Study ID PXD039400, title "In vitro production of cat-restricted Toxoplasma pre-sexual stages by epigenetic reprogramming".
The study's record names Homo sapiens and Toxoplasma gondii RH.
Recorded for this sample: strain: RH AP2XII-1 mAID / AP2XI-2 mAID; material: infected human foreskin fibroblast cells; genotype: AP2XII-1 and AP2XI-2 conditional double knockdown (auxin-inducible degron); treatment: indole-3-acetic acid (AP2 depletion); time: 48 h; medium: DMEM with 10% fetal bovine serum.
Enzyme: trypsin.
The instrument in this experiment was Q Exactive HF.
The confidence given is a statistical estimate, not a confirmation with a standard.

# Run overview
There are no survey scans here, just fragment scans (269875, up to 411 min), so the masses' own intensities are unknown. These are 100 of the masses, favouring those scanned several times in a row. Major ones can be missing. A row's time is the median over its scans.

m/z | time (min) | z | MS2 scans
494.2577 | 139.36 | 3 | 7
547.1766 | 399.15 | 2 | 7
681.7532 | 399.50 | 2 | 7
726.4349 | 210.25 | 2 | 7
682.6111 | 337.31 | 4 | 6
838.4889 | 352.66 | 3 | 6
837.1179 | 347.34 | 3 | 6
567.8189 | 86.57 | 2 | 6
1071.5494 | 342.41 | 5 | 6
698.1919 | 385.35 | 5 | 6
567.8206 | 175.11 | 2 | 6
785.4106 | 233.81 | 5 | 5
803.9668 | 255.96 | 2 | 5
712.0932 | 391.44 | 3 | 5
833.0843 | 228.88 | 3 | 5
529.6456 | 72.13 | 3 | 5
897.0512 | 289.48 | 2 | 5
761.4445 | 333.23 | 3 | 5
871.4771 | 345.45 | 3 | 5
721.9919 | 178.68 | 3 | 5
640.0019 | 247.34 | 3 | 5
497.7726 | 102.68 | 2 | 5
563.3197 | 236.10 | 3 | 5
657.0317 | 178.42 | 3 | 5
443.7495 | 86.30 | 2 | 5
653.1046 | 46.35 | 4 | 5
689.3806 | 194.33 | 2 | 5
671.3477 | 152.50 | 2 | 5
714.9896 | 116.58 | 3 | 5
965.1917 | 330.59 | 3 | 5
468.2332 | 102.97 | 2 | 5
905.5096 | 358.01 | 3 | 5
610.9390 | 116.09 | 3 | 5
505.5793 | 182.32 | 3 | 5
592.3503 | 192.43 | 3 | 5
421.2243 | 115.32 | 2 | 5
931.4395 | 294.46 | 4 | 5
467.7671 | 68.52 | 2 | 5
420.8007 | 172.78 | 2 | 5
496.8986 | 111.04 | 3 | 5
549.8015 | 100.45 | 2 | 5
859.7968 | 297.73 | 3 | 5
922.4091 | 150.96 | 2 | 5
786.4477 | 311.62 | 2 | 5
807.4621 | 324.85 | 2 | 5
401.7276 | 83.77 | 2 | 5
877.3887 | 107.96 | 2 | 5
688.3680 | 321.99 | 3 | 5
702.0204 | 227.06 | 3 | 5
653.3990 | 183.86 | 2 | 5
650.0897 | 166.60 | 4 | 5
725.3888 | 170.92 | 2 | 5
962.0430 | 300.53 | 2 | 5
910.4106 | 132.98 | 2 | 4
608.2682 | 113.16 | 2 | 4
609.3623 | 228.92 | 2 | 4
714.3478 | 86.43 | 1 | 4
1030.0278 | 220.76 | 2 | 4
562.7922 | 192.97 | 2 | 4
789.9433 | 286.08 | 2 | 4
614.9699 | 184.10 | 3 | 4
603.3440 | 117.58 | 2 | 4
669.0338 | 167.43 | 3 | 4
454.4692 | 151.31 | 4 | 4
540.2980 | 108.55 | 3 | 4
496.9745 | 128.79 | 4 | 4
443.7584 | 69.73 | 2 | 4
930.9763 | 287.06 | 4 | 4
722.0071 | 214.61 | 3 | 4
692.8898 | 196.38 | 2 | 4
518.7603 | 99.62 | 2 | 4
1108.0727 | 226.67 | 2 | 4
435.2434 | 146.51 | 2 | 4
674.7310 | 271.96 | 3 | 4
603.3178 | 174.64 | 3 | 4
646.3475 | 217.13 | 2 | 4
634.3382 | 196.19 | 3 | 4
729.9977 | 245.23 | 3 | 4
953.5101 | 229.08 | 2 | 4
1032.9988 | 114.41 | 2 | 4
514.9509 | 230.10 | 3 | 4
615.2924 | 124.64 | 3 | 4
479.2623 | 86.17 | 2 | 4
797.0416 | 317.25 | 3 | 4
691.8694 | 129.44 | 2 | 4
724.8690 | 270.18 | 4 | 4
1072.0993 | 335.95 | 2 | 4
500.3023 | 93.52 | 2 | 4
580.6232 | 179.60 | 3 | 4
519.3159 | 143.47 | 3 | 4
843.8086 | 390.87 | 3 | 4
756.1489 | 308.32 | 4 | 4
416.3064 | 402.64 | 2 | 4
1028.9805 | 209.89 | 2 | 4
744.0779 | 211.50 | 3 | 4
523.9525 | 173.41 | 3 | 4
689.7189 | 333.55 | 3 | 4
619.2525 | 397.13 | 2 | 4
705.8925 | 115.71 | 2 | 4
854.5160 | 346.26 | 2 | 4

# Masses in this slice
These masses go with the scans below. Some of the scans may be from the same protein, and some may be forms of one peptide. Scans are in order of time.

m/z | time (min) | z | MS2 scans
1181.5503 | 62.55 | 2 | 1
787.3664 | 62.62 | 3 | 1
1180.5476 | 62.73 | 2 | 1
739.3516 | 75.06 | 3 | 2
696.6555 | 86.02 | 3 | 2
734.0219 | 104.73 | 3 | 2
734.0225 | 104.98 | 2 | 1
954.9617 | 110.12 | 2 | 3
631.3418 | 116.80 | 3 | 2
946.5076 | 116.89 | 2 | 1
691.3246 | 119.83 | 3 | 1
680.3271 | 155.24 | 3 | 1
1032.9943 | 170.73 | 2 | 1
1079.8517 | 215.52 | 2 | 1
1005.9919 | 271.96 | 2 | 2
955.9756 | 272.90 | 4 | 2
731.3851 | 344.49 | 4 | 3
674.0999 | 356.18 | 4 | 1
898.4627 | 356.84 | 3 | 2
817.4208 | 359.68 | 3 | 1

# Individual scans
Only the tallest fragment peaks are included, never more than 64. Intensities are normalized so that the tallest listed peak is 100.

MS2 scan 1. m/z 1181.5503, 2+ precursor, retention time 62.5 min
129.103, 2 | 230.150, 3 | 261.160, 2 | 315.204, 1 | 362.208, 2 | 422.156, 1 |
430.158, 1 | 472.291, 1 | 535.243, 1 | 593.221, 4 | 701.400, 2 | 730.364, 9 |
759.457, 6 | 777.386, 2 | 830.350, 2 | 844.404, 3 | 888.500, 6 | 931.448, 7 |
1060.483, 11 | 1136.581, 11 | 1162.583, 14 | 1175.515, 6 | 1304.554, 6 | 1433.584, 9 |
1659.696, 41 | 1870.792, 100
Peak annotations: 730.36 = y6, 844.40 = y7, 931.45 = y8, 1060.48 = y9, 1175.52 = y10, 1304.55 = y11, 1433.58 = y12, 1659.70 = y14, 830.35 = y14²⁺, 1870.79 = y16, 261.16 = b2, 362.21 = b3, 701.40 = b6, 472.29 = b4-H2O, 230.15 = int(TK)
ID: LFTKPNPEEEDESNPNASWR at M+2 (almost certain)

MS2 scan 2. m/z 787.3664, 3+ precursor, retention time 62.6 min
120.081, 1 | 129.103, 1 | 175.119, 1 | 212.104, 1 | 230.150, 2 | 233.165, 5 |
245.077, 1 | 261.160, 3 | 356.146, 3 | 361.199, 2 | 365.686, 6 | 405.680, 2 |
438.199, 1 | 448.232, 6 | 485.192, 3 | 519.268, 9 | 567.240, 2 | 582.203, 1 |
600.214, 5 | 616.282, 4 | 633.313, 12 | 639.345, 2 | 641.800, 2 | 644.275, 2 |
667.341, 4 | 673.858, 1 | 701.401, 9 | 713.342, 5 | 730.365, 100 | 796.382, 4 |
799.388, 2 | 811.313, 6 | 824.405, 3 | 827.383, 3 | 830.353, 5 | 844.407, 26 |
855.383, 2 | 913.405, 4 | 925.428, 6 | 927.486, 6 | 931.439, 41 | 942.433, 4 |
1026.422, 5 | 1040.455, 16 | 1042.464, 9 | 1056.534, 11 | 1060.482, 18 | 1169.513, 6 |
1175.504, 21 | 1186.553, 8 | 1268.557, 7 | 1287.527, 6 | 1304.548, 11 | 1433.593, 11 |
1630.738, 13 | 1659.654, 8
Peak annotations: 175.12 = y1, 361.20 = y2, 448.23 = y3, 519.27 = y4, 633.31 = y5, 730.37 = y6, 365.69 = y6²⁺, 844.41 = y7, 931.44 = y8, 1060.48 = y9, 1175.50 = y10, 1304.55 = y11, 1433.59 = y12, 830.35 = y14²⁺, 261.16 = b2, 701.40 = b6, 927.49 = b8, 1056.53 = b9, 1630.74 = b14, 616.28 = y5-NH3, 713.34 = y6-NH3, 827.38 = y7-NH3, 1042.46 = y9-H2O, 1287.53 = y11-NH3, 641.80 = b11-H2O²⁺, 855.38 = b15-H2O²⁺, 233.17 = a2, 212.10 = int(PN), 230.15 = int(TK), 245.08 = int(ED), 356.15 = int(PEE), 438.20 = int(PNPE), 485.19 = int(PEEE), 567.24 = int(PNPEE), 600.21 = int(PEEED), 120.08 = Imm-F
ID: LFTKPNPEEEDESNPNASWR (almost certain)

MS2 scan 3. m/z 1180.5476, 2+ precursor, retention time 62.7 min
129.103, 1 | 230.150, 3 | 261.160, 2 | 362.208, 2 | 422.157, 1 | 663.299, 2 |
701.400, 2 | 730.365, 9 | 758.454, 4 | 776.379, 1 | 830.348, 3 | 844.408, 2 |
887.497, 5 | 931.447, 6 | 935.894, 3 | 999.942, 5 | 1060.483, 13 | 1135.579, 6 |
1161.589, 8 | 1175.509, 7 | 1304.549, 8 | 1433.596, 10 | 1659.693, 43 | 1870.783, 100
The same neutral mass as scan 2, in a different charge state and at about the same time. The peaks in common include scan 2's y6, y7, y8, y9, y10, y11, y12 and y14²⁺.
Peak annotations: 730.37 = y6, 844.41 = y7, 931.45 = y8, 1060.48 = y9, 1175.51 = y10, 1304.55 = y11, 1433.60 = y12, 1659.69 = y14, 830.35 = y14²⁺, 1870.78 = y16, 935.89 = y16²⁺, 999.94 = y17²⁺, 261.16 = b2, 362.21 = b3, 701.40 = b6, 230.15 = int(TK)
ID: LFTKPNPEEEDESNPNASWR (almost certain)

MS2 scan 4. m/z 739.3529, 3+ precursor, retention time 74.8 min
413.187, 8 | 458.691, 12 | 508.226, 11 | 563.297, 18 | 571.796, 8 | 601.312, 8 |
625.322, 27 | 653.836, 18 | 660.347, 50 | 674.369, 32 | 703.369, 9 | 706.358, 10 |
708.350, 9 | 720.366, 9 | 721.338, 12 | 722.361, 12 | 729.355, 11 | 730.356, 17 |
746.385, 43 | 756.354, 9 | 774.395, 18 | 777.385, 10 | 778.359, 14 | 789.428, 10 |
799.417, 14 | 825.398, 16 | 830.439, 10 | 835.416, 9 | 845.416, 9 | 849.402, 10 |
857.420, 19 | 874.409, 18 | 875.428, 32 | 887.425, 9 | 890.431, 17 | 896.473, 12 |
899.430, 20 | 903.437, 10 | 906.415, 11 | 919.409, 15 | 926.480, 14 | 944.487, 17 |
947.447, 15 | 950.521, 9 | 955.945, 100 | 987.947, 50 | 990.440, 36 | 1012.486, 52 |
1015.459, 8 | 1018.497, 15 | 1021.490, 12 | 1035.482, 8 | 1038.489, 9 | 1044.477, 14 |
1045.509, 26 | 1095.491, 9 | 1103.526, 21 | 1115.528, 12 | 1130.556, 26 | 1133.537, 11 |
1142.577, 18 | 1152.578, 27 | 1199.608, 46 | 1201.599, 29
Peak annotations: 563.30 = y5, 660.35 = y6, 774.40 = y7, 903.44 = y8, 906.42 = y15²⁺, 987.95 = y16²⁺, 1044.48 = y17²⁺, 1021.49 = b17²⁺, 1133.54 = y10-CH4SO, 874.41 = y15-CH4SO²⁺, 955.95 = y16-CH4SO²⁺, 1035.48 = y17-H2O²⁺, 1012.49 = b17-H2O²⁺
ID: KLYIDRDDFM[+15.9949]ENPPAGYR (highly likely)
Probably mixed in: M[+15.9949]RHDTVC[+57.0215]VVLADQDLDEGK (3+), giving 756.35 = b6, 919.41 = y8, 990.44 = y9, 1103.53 = y10

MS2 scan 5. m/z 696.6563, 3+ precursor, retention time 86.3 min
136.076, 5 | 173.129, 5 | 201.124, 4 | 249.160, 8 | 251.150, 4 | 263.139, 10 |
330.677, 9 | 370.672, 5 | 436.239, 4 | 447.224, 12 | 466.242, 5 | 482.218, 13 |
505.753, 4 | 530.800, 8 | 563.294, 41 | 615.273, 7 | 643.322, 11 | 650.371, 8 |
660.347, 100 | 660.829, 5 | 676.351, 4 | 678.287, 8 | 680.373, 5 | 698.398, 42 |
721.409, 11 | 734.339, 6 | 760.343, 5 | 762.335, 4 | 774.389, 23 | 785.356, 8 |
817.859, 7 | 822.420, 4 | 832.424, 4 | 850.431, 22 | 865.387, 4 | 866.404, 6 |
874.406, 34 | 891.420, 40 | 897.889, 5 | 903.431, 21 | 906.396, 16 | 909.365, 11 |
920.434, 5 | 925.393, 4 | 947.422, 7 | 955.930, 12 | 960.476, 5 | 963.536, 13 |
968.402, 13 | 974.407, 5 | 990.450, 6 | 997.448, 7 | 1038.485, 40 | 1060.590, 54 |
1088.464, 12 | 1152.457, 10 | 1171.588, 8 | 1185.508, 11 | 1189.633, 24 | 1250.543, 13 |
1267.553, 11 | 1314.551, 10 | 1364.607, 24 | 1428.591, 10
Compared with scan 4, this peptide measures about 128.09 Da lighter. Shared peaks include that scan's y5, y6, y7, y8 and y15²⁺.
Peak annotations: 466.24 = y4, 563.29 = y5, 660.35 = y6, 330.68 = y6²⁺, 774.39 = y7, 903.43 = y8, 906.40 = y15²⁺, 891.42 = b7, 1038.49 = b8, 1185.51 = b9, 1314.55 = b10, 1428.59 = b11, 643.32 = y6-NH3, 897.89 = y15-NH3²⁺, 874.41 = b7-NH3, 1364.61 = b11-CH4SO, 249.16 = a2, 136.08 = Imm-Y
ID: LYIDRDDFM[+15.9949]ENPPAGYR (almost certain)

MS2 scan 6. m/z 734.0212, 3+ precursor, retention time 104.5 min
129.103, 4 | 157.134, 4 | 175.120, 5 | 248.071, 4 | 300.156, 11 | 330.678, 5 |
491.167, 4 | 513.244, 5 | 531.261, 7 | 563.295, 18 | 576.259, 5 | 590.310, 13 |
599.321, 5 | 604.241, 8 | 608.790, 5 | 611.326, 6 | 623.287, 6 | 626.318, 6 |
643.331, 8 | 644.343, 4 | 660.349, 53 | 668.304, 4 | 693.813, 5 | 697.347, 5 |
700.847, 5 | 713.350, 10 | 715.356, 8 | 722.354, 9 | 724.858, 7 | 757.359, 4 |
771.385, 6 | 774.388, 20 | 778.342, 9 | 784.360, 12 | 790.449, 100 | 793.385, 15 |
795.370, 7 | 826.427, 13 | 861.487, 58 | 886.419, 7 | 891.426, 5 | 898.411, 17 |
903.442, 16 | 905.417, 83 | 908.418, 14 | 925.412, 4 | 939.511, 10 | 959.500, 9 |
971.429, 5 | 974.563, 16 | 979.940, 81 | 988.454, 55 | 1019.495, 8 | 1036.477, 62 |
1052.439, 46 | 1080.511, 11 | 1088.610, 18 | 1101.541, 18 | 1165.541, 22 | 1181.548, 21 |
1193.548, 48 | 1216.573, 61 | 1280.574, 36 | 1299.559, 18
Against scan 4, the neutral mass is about 16.00 Da lighter. The peaks in common include that scan's y5, y6, y7 and y8. Moved by the same mass, divided by the ion's charge: that scan's y15²⁺ to 898.41, y16²⁺ to 979.94, y17²⁺ to 1036.48.
Peak annotations: 175.12 = y1, 563.30 = y5, 660.35 = y6, 330.68 = y6²⁺, 774.39 = y7, 903.44 = y8, 1181.55 = y10, 784.36 = y13²⁺, 898.41 = y15²⁺, 979.94 = y16²⁺, 1036.48 = y17²⁺, 643.33 = y6-NH3, 757.36 = y7-NH3, 886.42 = y8-NH3, 971.43 = y16-NH3²⁺
ID: KLYIDRDDFMENPPAGYR (almost certain)
Probably mixed in: AIDLM[+15.9949]DEAC[+57.0215]AIAR (2+), giving 300.16 = b3, 590.31 = y5, 905.42 = y8, 1165.54 = y10, 1280.57 = y11

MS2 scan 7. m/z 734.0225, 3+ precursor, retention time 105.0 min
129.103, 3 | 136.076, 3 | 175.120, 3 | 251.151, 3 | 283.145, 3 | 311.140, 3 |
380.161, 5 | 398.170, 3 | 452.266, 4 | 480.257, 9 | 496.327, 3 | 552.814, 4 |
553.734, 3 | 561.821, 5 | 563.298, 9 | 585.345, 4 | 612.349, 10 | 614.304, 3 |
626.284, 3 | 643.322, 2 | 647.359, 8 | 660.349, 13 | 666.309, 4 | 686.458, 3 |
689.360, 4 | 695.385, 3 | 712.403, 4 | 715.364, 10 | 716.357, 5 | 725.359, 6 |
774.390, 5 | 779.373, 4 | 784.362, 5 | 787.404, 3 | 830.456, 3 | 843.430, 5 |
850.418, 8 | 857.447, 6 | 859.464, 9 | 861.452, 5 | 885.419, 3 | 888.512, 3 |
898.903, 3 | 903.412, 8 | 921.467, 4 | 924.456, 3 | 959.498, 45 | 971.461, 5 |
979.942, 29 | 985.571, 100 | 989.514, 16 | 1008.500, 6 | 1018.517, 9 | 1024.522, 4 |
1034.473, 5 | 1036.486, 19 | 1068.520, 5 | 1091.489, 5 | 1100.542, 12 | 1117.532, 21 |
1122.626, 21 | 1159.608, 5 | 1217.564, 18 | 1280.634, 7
Same precursor as scan 6. Shared peaks include scan 6's y1, y5, y6, y7, y13²⁺, y16²⁺ and y17²⁺.
Peak annotations: 175.12 = y1, 563.30 = y5, 660.35 = y6, 774.39 = y7, 1034.47 = y9, 784.36 = y13²⁺, 979.94 = y16²⁺, 1036.49 = y17²⁺, 643.32 = y6-NH3, 885.42 = y8-H2O, 136.08 = Imm-Y
ID: KLYIDRDDFMENPPAGYR (highly likely)

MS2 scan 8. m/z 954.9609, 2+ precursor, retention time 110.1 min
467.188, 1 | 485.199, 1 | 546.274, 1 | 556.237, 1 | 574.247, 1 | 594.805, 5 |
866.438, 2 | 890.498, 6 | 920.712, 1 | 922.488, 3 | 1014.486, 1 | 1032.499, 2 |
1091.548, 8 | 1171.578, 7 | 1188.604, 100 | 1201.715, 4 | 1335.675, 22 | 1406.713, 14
Peak annotations: 866.44 = y7, 1091.55 = y9, 546.27 = y9²⁺, 1188.60 = y10, 594.81 = y10²⁺, 1335.68 = y11, 1406.71 = y12, 574.25 = b7, 1171.58 = y10-NH3, 485.20 = b6-H2O, 556.24 = b7-H2O
ID: SAADSAAFPPQSSLQFER (highly likely)

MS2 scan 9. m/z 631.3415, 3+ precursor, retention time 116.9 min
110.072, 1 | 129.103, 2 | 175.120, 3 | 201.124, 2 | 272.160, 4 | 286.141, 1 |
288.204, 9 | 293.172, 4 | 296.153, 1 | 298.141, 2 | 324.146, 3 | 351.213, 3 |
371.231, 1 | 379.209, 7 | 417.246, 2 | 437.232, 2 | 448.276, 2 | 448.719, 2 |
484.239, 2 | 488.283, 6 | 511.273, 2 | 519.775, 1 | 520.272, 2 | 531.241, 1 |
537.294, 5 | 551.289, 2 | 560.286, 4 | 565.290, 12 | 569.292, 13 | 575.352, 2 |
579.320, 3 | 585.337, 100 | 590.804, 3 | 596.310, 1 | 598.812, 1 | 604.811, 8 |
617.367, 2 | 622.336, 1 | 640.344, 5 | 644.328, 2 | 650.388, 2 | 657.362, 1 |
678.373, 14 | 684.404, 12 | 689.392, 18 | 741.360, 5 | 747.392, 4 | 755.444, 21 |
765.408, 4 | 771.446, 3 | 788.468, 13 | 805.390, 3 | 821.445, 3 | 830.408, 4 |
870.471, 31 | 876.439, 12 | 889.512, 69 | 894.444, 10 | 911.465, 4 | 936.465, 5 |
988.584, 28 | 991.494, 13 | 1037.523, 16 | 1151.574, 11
Peak annotations: 175.12 = y1, 288.20 = y2, 417.25 = y3, 488.28 = y4, 585.34 = y5, 293.17 = y5²⁺, 684.40 = y6, 755.44 = y7, 870.47 = y8, 379.21 = b4, 565.29 = b5, 678.37 = b6, 765.41 = b7, 894.44 = b8, 569.29 = b10²⁺, 604.81 = b11²⁺, 747.39 = b7-H2O, 876.44 = b8-H2O, 560.29 = b10-H2O²⁺, 351.21 = a4, 537.29 = a5, 201.12 = int(LS), 286.14 = int(DAV), 296.15 = int(HW-CO), 298.14 = int(PAE), 324.15 = int(HW), 437.23 = int(IHW), 110.07 = Imm-H
ID: GAIHWLSEKDAVPAEIR (almost certain)
Probably mixed in: SALVTVNTVLSR (2+), giving 272.16 = b3, 371.23 = b4, 575.35 = y5, 689.39 = y6, 788.47 = y7, 889.51 = y8, 988.58 = y9

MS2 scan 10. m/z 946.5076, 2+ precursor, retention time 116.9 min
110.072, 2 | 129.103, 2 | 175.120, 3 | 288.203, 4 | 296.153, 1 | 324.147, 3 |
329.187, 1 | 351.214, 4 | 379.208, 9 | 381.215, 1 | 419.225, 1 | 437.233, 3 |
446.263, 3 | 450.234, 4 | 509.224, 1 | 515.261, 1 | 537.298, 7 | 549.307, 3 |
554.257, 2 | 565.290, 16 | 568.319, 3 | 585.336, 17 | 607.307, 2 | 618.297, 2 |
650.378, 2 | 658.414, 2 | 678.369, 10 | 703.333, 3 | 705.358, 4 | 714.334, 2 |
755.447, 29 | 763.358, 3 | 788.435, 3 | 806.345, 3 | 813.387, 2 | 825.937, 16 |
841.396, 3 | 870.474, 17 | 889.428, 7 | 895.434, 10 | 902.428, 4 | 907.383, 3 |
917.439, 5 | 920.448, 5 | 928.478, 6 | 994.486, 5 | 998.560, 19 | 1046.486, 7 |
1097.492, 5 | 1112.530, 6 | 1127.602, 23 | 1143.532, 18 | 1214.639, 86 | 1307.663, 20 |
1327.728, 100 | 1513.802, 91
Same neutral mass as scan 9, at another charge and at about the same time. Shared peaks include that scan's b4, b5, b6, y1, y2, y5, y7 and y8.
Peak annotations: 175.12 = y1, 288.20 = y2, 585.34 = y5, 755.45 = y7, 870.47 = y8, 998.56 = y9, 1127.60 = y10, 1214.64 = y11, 1327.73 = y12, 1513.80 = y13, 825.94 = y14²⁺, 379.21 = b4, 565.29 = b5, 678.37 = b6, 1307.66 = b12, 568.32 = y5-NH3, 351.21 = a4, 537.30 = a5, 650.38 = a6, 296.15 = int(HW-CO), 324.15 = int(HW), 437.23 = int(IHW), 110.07 = Imm-H
ID: GAIHWLSEKDAVPAEIR (almost certain)

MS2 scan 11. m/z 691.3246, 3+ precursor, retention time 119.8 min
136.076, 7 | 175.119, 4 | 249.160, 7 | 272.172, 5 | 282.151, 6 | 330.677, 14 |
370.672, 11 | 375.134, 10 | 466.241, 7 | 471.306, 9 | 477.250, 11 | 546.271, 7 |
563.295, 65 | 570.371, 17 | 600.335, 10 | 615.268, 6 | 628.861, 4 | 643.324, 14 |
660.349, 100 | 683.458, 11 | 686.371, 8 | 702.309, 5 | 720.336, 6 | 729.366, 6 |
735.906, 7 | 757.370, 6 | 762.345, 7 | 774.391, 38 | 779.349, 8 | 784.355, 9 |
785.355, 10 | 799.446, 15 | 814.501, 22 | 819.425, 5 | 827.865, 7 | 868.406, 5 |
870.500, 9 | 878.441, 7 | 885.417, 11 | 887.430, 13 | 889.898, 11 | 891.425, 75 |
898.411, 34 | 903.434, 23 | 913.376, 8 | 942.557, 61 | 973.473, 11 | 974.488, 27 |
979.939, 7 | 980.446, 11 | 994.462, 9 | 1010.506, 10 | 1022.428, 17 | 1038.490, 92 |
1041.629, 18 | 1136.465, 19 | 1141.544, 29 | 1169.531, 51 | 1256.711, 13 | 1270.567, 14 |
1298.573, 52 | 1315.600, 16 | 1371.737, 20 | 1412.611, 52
Relative to scan 5, the neutral mass is about 16.00 Da lighter. Recurring here: that scan's b7, b8, y4, y5, y6, y6²⁺, y7 and y8. Moved by the same mass, divided by the ion's charge: that scan's b9 to 1169.53, b10 to 1298.57, b11 to 1412.61, y15²⁺ to 898.41.
Peak annotations: 175.12 = y1, 466.24 = y4, 563.30 = y5, 282.15 = y5²⁺, 660.35 = y6, 330.68 = y6²⁺, 774.39 = y7, 903.43 = y8, 784.36 = y13²⁺, 898.41 = y15²⁺, 979.94 = y16²⁺, 891.43 = b7, 1038.49 = b8, 1169.53 = b9, 1298.57 = b10, 1412.61 = b11, 546.27 = y5-NH3, 643.32 = y6-NH3, 757.37 = y7-NH3, 885.42 = y8-H2O, 889.90 = y15-NH3²⁺, 249.16 = a2, 1141.54 = a9, 375.13 = int(MEN), 136.08 = Imm-Y, 980.45 = y16²⁺ 13C
ID: LYIDRDDFMENPPAGYR (almost certain)

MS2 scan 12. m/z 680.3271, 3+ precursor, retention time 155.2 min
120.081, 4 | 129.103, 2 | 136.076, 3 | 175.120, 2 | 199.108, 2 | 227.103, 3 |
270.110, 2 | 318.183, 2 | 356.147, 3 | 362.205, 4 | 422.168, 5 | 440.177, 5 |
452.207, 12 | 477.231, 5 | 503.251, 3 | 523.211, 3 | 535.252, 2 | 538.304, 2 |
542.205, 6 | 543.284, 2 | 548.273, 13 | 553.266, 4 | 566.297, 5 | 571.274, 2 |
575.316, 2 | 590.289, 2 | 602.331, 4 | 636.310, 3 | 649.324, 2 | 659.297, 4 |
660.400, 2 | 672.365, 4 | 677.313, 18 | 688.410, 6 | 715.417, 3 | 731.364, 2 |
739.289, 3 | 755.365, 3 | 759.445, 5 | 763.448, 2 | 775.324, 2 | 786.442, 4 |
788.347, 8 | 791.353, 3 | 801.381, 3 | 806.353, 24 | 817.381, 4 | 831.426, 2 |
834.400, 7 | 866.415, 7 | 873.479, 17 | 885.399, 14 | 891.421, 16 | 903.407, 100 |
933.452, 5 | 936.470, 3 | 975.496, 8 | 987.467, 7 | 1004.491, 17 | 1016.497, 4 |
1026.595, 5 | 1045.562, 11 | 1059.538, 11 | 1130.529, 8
Peak annotations: 362.21 = y3, 477.23 = y4, 548.27 = y5, 677.31 = y6, 806.35 = y7, 903.41 = y8, 452.21 = y8²⁺, 1016.50 = y9, 318.18 = b3, 566.30 = b5, 129.10 = y1-H2O, 659.30 = y6-H2O, 788.35 = y7-H2O, 885.40 = y8-H2O, 538.30 = a5, 199.11 = int(TP), 227.10 = int(PE), 270.11 = int(PDG), 356.15 = int(PEE), 571.27 = int(PDGSTL), 120.08 = Imm-F
ID: LGFFTPDGSTLPEEADNTK (almost certain)

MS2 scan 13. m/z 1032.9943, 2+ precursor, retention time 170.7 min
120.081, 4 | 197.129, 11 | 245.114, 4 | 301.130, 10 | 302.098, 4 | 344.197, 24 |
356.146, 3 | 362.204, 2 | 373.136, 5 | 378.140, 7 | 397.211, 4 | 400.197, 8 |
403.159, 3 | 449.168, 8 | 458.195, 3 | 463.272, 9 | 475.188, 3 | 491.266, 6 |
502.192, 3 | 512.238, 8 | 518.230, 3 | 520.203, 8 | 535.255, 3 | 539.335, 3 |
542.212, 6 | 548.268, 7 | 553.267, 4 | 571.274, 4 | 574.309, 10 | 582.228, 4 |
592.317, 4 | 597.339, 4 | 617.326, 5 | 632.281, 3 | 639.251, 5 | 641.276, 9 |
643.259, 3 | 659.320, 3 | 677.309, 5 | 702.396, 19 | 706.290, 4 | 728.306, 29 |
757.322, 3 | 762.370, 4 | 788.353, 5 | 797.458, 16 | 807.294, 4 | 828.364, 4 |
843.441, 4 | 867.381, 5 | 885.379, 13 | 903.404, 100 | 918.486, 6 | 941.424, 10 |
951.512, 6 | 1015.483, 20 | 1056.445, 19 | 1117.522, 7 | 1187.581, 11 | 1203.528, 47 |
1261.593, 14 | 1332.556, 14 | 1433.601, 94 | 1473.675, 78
Compared with scan 12, the neutral mass is about 26.01 Da heavier. Shared peaks include that scan's y3, y5, y6 and y8. Moved by the same mass: scan 12's b3 to 344.20, b5 to 592.32.
Peak annotations: 362.20 = y3, 548.27 = y5, 677.31 = y6, 903.40 = y8, 1261.59 = y12, 1473.68 = y14, 197.13 = b2, 344.20 = b3, 491.27 = b4, 592.32 = b5, 574.31 = b5-H2O, 463.27 = a4, 356.15 = int(PEE), 542.21 = int(PEEAD), 571.27 = int(PDGSTL), 120.08 = Imm-F
ID: [+26.0157]-LGFFTPDGSTLPEEADNTK (highly likely)

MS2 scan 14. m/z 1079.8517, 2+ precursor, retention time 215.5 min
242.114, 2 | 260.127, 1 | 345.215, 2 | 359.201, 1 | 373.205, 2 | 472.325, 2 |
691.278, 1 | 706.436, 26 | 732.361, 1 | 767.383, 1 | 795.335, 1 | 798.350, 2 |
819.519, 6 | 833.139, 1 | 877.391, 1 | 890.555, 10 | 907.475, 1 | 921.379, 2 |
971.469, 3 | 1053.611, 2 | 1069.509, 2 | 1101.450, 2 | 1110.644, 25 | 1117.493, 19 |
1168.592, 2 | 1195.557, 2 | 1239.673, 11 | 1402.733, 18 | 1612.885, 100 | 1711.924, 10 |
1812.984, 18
Peak annotations: none made
ID: none found

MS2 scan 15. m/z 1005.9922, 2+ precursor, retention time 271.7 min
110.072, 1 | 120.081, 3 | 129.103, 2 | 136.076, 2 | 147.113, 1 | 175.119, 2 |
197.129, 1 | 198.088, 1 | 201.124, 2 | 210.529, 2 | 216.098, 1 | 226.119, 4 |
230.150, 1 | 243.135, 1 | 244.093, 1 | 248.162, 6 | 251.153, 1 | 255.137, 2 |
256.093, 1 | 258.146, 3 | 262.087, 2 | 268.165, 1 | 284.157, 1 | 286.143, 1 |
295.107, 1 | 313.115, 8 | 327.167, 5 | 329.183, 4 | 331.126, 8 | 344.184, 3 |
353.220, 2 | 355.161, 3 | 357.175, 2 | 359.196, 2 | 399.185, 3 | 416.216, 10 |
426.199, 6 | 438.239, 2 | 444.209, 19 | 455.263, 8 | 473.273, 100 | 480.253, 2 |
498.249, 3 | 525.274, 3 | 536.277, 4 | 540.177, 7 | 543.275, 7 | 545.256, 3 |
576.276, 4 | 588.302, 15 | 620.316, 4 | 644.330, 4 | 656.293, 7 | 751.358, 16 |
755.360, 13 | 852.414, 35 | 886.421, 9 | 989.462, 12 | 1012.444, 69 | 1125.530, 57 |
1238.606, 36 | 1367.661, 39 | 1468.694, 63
Peak annotations: 147.11 = y1, 248.16 = y2, 473.27 = y4, 588.30 = y5, 751.36 = y6, 852.41 = y7, 1012.44 = y8, 1125.53 = y9, 1238.61 = y10, 1367.66 = y11, 1468.69 = y12, 331.13 = b4, 444.21 = b5, 543.28 = b6, 644.33 = b7, 129.10 = y1-H2O, 230.15 = y2-H2O, 359.20 = y3-NH3, 455.26 = y4-H2O, 256.09 = b3-H2O, 313.12 = b4-H2O, 426.20 = b5-H2O, 525.27 = b6-H2O, 755.36 = b8-H2O, 416.22 = a5, 198.09 = int(ASG-H2O), 201.12 = int(VT), 216.10 = int(ASG), 226.12 = int(PQ), 243.14 = int(EL), 258.15 = int(SGL), 262.09 = int(C[+57.0215]T), 327.17 = int(PQT), 329.18 = int(ASGL), 344.18 = int(TEL), 540.18 = int(C[+57.0215]TYD), 136.08 = Imm-Y
ID: DASGLVTELLC[+57.0215]TYDPQTK (almost certain)

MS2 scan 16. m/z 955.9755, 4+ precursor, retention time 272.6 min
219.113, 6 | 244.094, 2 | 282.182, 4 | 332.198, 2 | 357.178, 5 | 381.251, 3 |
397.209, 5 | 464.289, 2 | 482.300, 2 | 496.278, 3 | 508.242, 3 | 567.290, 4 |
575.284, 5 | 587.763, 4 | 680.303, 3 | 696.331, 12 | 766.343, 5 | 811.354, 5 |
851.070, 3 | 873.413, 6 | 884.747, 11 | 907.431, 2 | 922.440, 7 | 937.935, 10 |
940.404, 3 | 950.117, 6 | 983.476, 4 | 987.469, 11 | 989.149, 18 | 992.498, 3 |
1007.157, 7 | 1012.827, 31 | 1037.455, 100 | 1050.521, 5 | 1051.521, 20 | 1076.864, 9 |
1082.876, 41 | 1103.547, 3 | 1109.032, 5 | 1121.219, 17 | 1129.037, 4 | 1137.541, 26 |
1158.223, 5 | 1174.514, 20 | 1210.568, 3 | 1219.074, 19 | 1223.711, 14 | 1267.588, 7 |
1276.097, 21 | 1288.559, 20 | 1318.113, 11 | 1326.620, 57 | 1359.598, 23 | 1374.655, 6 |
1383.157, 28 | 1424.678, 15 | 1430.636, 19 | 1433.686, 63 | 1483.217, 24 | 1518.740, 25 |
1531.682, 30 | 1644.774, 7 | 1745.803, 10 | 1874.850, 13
Peak annotations: 567.29 = y5, 696.33 = y6, 811.35 = y7, 940.40 = y8, 1037.46 = y9, 1174.51 = y10, 587.76 = y10²⁺, 1288.56 = y11, 1359.60 = y12, 680.30 = y12²⁺, 1430.64 = y13, 1531.68 = y14, 766.34 = y14²⁺, 1644.77 = y15, 1745.80 = y16, 873.41 = y16²⁺, 1874.85 = y17, 937.94 = y17²⁺, 987.47 = y18²⁺, 1051.52 = y19²⁺, 1109.03 = y20²⁺, 1137.54 = y21²⁺, 1219.07 = y22²⁺, 1276.10 = y23²⁺, 851.07 = y23³⁺, 1326.62 = y24²⁺, 884.75 = y24³⁺, 1383.16 = y25²⁺, 922.44 = y25³⁺, 1433.69 = y26²⁺, 1483.22 = y27²⁺, 989.15 = y27³⁺, 1518.74 = y28²⁺, 1012.83 = y28³⁺, 1050.52 = y29³⁺, 1082.88 = y30³⁺, 1121.22 = y31³⁺, 219.11 = b2, 332.20 = b3, 575.28 = b5, 1129.04 = y21-NH3²⁺, 1210.57 = y22-NH3²⁺, 1267.59 = y23-NH3²⁺, 1318.11 = y24-NH3²⁺, 1374.66 = y25-NH3²⁺, 1424.68 = y26-H2O²⁺, 244.09 = int(QD), 282.18 = int(PIA), 357.18 = int(IQD), 381.25 = int(PIAV), 397.21 = int(DPIA), 482.30 = int(PIAVT)
ID: FAIQDPIAVTITNYGDKVETITAANHPEDESFGTR (almost certain)

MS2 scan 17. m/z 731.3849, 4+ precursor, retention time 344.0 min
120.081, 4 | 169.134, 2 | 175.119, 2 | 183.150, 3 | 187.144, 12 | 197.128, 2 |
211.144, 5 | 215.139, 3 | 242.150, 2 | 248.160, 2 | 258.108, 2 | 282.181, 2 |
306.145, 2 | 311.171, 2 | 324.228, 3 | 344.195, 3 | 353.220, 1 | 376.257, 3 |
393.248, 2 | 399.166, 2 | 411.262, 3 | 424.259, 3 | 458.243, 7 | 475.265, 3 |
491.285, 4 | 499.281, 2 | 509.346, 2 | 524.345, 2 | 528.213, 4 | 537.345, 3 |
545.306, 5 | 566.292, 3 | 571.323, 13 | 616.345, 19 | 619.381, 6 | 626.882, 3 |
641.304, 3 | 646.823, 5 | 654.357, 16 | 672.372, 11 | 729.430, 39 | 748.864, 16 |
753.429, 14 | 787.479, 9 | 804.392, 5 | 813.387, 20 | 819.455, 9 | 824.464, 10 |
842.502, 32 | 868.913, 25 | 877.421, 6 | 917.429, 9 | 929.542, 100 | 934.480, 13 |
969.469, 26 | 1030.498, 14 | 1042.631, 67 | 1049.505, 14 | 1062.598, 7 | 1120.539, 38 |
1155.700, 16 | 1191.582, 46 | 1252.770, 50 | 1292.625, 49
Peak annotations: 248.16 = y2, 376.26 = y3, 491.29 = y4, 619.38 = y5, 819.46 = y7, 934.48 = y8, 1049.51 = y9, 1120.54 = y10, 1191.58 = y11, 1292.63 = y12, 646.82 = y12²⁺, 748.86 = y14²⁺, 813.39 = y15²⁺, 877.42 = y16²⁺, 969.47 = y18²⁺, 215.14 = b2, 411.26 = b4, 672.37 = b6, 804.39 = y15-H2O²⁺, 868.91 = y16-NH3²⁺, 197.13 = b2-H2O, 393.25 = b4-H2O, 654.36 = b6-H2O, 187.14 = a2, 183.15 = int(LP-CO), 211.14 = int(LP), 242.15 = int(LQ), 258.11 = int(QE), 306.15 = int(GFT), 344.20 = int(PVF), 458.24 = int(PVFN), 571.32 = int(PVFNL), 120.08 = Imm-F
ID: TLPVFNLTVALQEGFTAADDAEKDKTK (almost certain)

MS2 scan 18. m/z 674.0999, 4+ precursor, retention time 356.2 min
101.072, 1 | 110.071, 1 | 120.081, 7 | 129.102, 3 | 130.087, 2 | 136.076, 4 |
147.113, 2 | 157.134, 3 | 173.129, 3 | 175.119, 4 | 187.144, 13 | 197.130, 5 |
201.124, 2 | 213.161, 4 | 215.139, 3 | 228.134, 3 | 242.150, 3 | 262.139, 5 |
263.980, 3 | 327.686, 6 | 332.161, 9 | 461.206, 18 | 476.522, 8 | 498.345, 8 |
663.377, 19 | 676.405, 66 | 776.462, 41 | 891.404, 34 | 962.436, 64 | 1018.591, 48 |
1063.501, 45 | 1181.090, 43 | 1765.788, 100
Relative to scan 17, the neutral mass is about 229.14 Da lighter. The peaks in common include that scan's b2. Moved by the same mass: that scan's y3 to 147.11 (y1 here), y4 to 262.14 (y2 here), y10 to 891.40 (y8 here), y11 to 962.44 (y9 here).
Peak annotations: 147.11 = y1, 262.14 = y2, 891.40 = y8, 962.44 = y9, 215.14 = b2, 129.10 = y1-H2O, 130.09 = y1-NH3, 197.13 = b2-H2O, 187.14 = a2, 101.07 = Imm-Q, 120.08 = Imm-F
ID: TLPVFNLTVALQEGFTAADDAEKDK (highly likely)

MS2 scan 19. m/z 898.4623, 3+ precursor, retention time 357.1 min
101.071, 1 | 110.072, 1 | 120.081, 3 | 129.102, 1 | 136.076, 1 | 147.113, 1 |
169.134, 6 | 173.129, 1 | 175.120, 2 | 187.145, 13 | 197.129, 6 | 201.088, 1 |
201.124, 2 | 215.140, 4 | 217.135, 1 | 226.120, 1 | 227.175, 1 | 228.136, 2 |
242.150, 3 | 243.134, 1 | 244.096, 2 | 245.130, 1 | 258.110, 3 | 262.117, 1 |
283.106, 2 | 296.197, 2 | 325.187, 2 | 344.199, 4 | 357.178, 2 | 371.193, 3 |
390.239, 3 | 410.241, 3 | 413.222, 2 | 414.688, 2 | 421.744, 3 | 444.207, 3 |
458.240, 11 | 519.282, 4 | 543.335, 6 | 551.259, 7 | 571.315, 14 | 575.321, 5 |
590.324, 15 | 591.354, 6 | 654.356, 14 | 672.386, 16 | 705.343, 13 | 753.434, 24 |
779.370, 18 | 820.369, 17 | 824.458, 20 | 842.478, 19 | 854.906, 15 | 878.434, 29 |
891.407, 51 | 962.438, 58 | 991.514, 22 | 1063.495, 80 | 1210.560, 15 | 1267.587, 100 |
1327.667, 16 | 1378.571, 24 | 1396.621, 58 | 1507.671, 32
The same neutral mass as scan 18, in a different charge state. Recurring here: scan 18's b2, y1, y8 and y9.
Peak annotations: 147.11 = y1, 390.24 = y3, 519.28 = y4, 590.32 = y5, 705.34 = y6, 820.37 = y7, 891.41 = y8, 962.44 = y9, 1063.50 = y10, 1210.56 = y11, 1267.59 = y12, 1396.62 = y13, 854.91 = y16²⁺, 215.14 = b2, 129.10 = y1-H2O, 1507.67 = y14-NH3, 197.13 = b2-H2O, 654.36 = b6-H2O, 187.15 = a2, 173.13 = int(TV-CO), 201.09 = int(AE), 201.12 = int(TV), 228.14 = int(NL), 242.15 = int(LQ), 258.11 = int(QE), 262.12 = int(FN), 344.20 = int(PVF), 371.19 = int(LQE), 444.21 = int(DAEK), 458.24 = int(PVFN), 101.07 = Imm-Q, 120.08 = Imm-F
ID: TLPVFNLTVALQEGFTAADDAEKDK (almost certain)

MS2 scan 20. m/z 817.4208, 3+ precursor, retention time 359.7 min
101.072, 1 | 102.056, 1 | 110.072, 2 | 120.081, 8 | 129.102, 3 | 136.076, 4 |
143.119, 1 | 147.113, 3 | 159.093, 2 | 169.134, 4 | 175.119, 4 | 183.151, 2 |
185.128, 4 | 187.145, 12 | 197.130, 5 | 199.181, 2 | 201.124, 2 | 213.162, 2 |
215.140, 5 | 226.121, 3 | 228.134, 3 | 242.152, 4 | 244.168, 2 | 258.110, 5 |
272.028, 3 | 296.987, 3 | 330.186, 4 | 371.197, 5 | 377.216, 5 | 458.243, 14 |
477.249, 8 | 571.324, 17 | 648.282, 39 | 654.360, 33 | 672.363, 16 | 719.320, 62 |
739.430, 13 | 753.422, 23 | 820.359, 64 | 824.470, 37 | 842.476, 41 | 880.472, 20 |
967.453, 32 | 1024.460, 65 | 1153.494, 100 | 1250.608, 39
Against scan 19, the neutral mass is about 243.12 Da lighter. Shared peaks include scan 19's b2 and y1. Moved by the same mass: that scan's y8 to 648.28 (y6 here), y9 to 719.32 (y7 here), y10 to 820.36 (y8 here), y11 to 967.45 (y9 here), y12 to 1024.46 (y10 here).
Peak annotations: 147.11 = y1, 648.28 = y6, 719.32 = y7, 820.36 = y8, 967.45 = y9, 1024.46 = y10, 1153.49 = y11, 215.14 = b2, 672.36 = b6, 129.10 = y1-H2O, 197.13 = b2-H2O, 654.36 = b6-H2O, 187.15 = a2, 185.13 = int(AL), 201.12 = int(TV), 228.13 = int(NL), 242.15 = int(LQ), 258.11 = int(QE), 458.24 = int(PVFN), 571.32 = int(PVFNL), 101.07 = Imm-Q, 102.06 = Imm-E, 120.08 = Imm-F
ID: TLPVFNLTVALQEGFTAADDAEK (highly likely)

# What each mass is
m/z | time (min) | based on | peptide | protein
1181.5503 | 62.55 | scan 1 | LFTKPNPEEEDESNPNASWR at M+2 | glutamine--tRNA ligase (B6KTZ0)
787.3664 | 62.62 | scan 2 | LFTKPNPEEEDESNPNASWR | glutamine--tRNA ligase (B6KTZ0)
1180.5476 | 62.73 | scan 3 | LFTKPNPEEEDESNPNASWR | glutamine--tRNA ligase (B6KTZ0)
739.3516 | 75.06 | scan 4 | KLYIDRDDFM[+15.9949]ENPPAGYR | glutamine--tRNA ligase (B6KTZ0)
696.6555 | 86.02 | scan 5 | LYIDRDDFM[+15.9949]ENPPAGYR | glutamine--tRNA ligase (B6KTZ0)
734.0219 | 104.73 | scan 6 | KLYIDRDDFMENPPAGYR | glutamine--tRNA ligase (B6KTZ0)
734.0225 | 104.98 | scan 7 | KLYIDRDDFMENPPAGYR | glutamine--tRNA ligase (B6KTZ0)
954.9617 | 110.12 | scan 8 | SAADSAAFPPQSSLQFER | glutamine--tRNA ligase (B6KTZ0)
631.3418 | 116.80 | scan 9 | GAIHWLSEKDAVPAEIR | glutamine--tRNA ligase (B6KTZ0)
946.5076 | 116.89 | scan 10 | GAIHWLSEKDAVPAEIR | glutamine--tRNA ligase (B6KTZ0)
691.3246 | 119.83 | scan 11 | LYIDRDDFMENPPAGYR | glutamine--tRNA ligase (B6KTZ0)
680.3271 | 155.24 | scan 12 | LGFFTPDGSTLPEEADNTK | glutamine--tRNA ligase (B6KTZ0)
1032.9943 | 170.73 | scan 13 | [+26.0157]-LGFFTPDGSTLPEEADNTK | glutamine--tRNA ligase (B6KTZ0)
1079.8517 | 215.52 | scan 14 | no label | -
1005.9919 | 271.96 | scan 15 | DASGLVTELLC[+57.0215]TYDPQTK | glutamine--tRNA ligase (B6KTZ0)
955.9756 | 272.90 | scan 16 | FAIQDPIAVTITNYGDKVETITAANHPEDESFGTR | glutamine--tRNA ligase (B6KTZ0)
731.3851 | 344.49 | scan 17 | TLPVFNLTVALQEGFTAADDAEKDKTK | glutamine--tRNA ligase (B6KTZ0)
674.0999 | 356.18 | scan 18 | TLPVFNLTVALQEGFTAADDAEKDK | glutamine--tRNA ligase (B6KTZ0)
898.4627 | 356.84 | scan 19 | TLPVFNLTVALQEGFTAADDAEKDK | glutamine--tRNA ligase (B6KTZ0)
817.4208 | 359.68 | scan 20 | TLPVFNLTVALQEGFTAADDAEK | glutamine--tRNA ligase (B6KTZ0)

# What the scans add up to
- Scans 1, 2, 3, 4, 5, 6, 7, 8, 9, 10, 11, 12, 13, 15, 16, 17, 18, 19 and 20: 11 peptides of glutamine--tRNA ligase (BN1205_007070, B6KTZ0, Toxoplasma gondii). These scans cover residues 589-623, 630-647, 671-688, 701-717, 722-741, 759-795 and 798-824 of its 860 residues.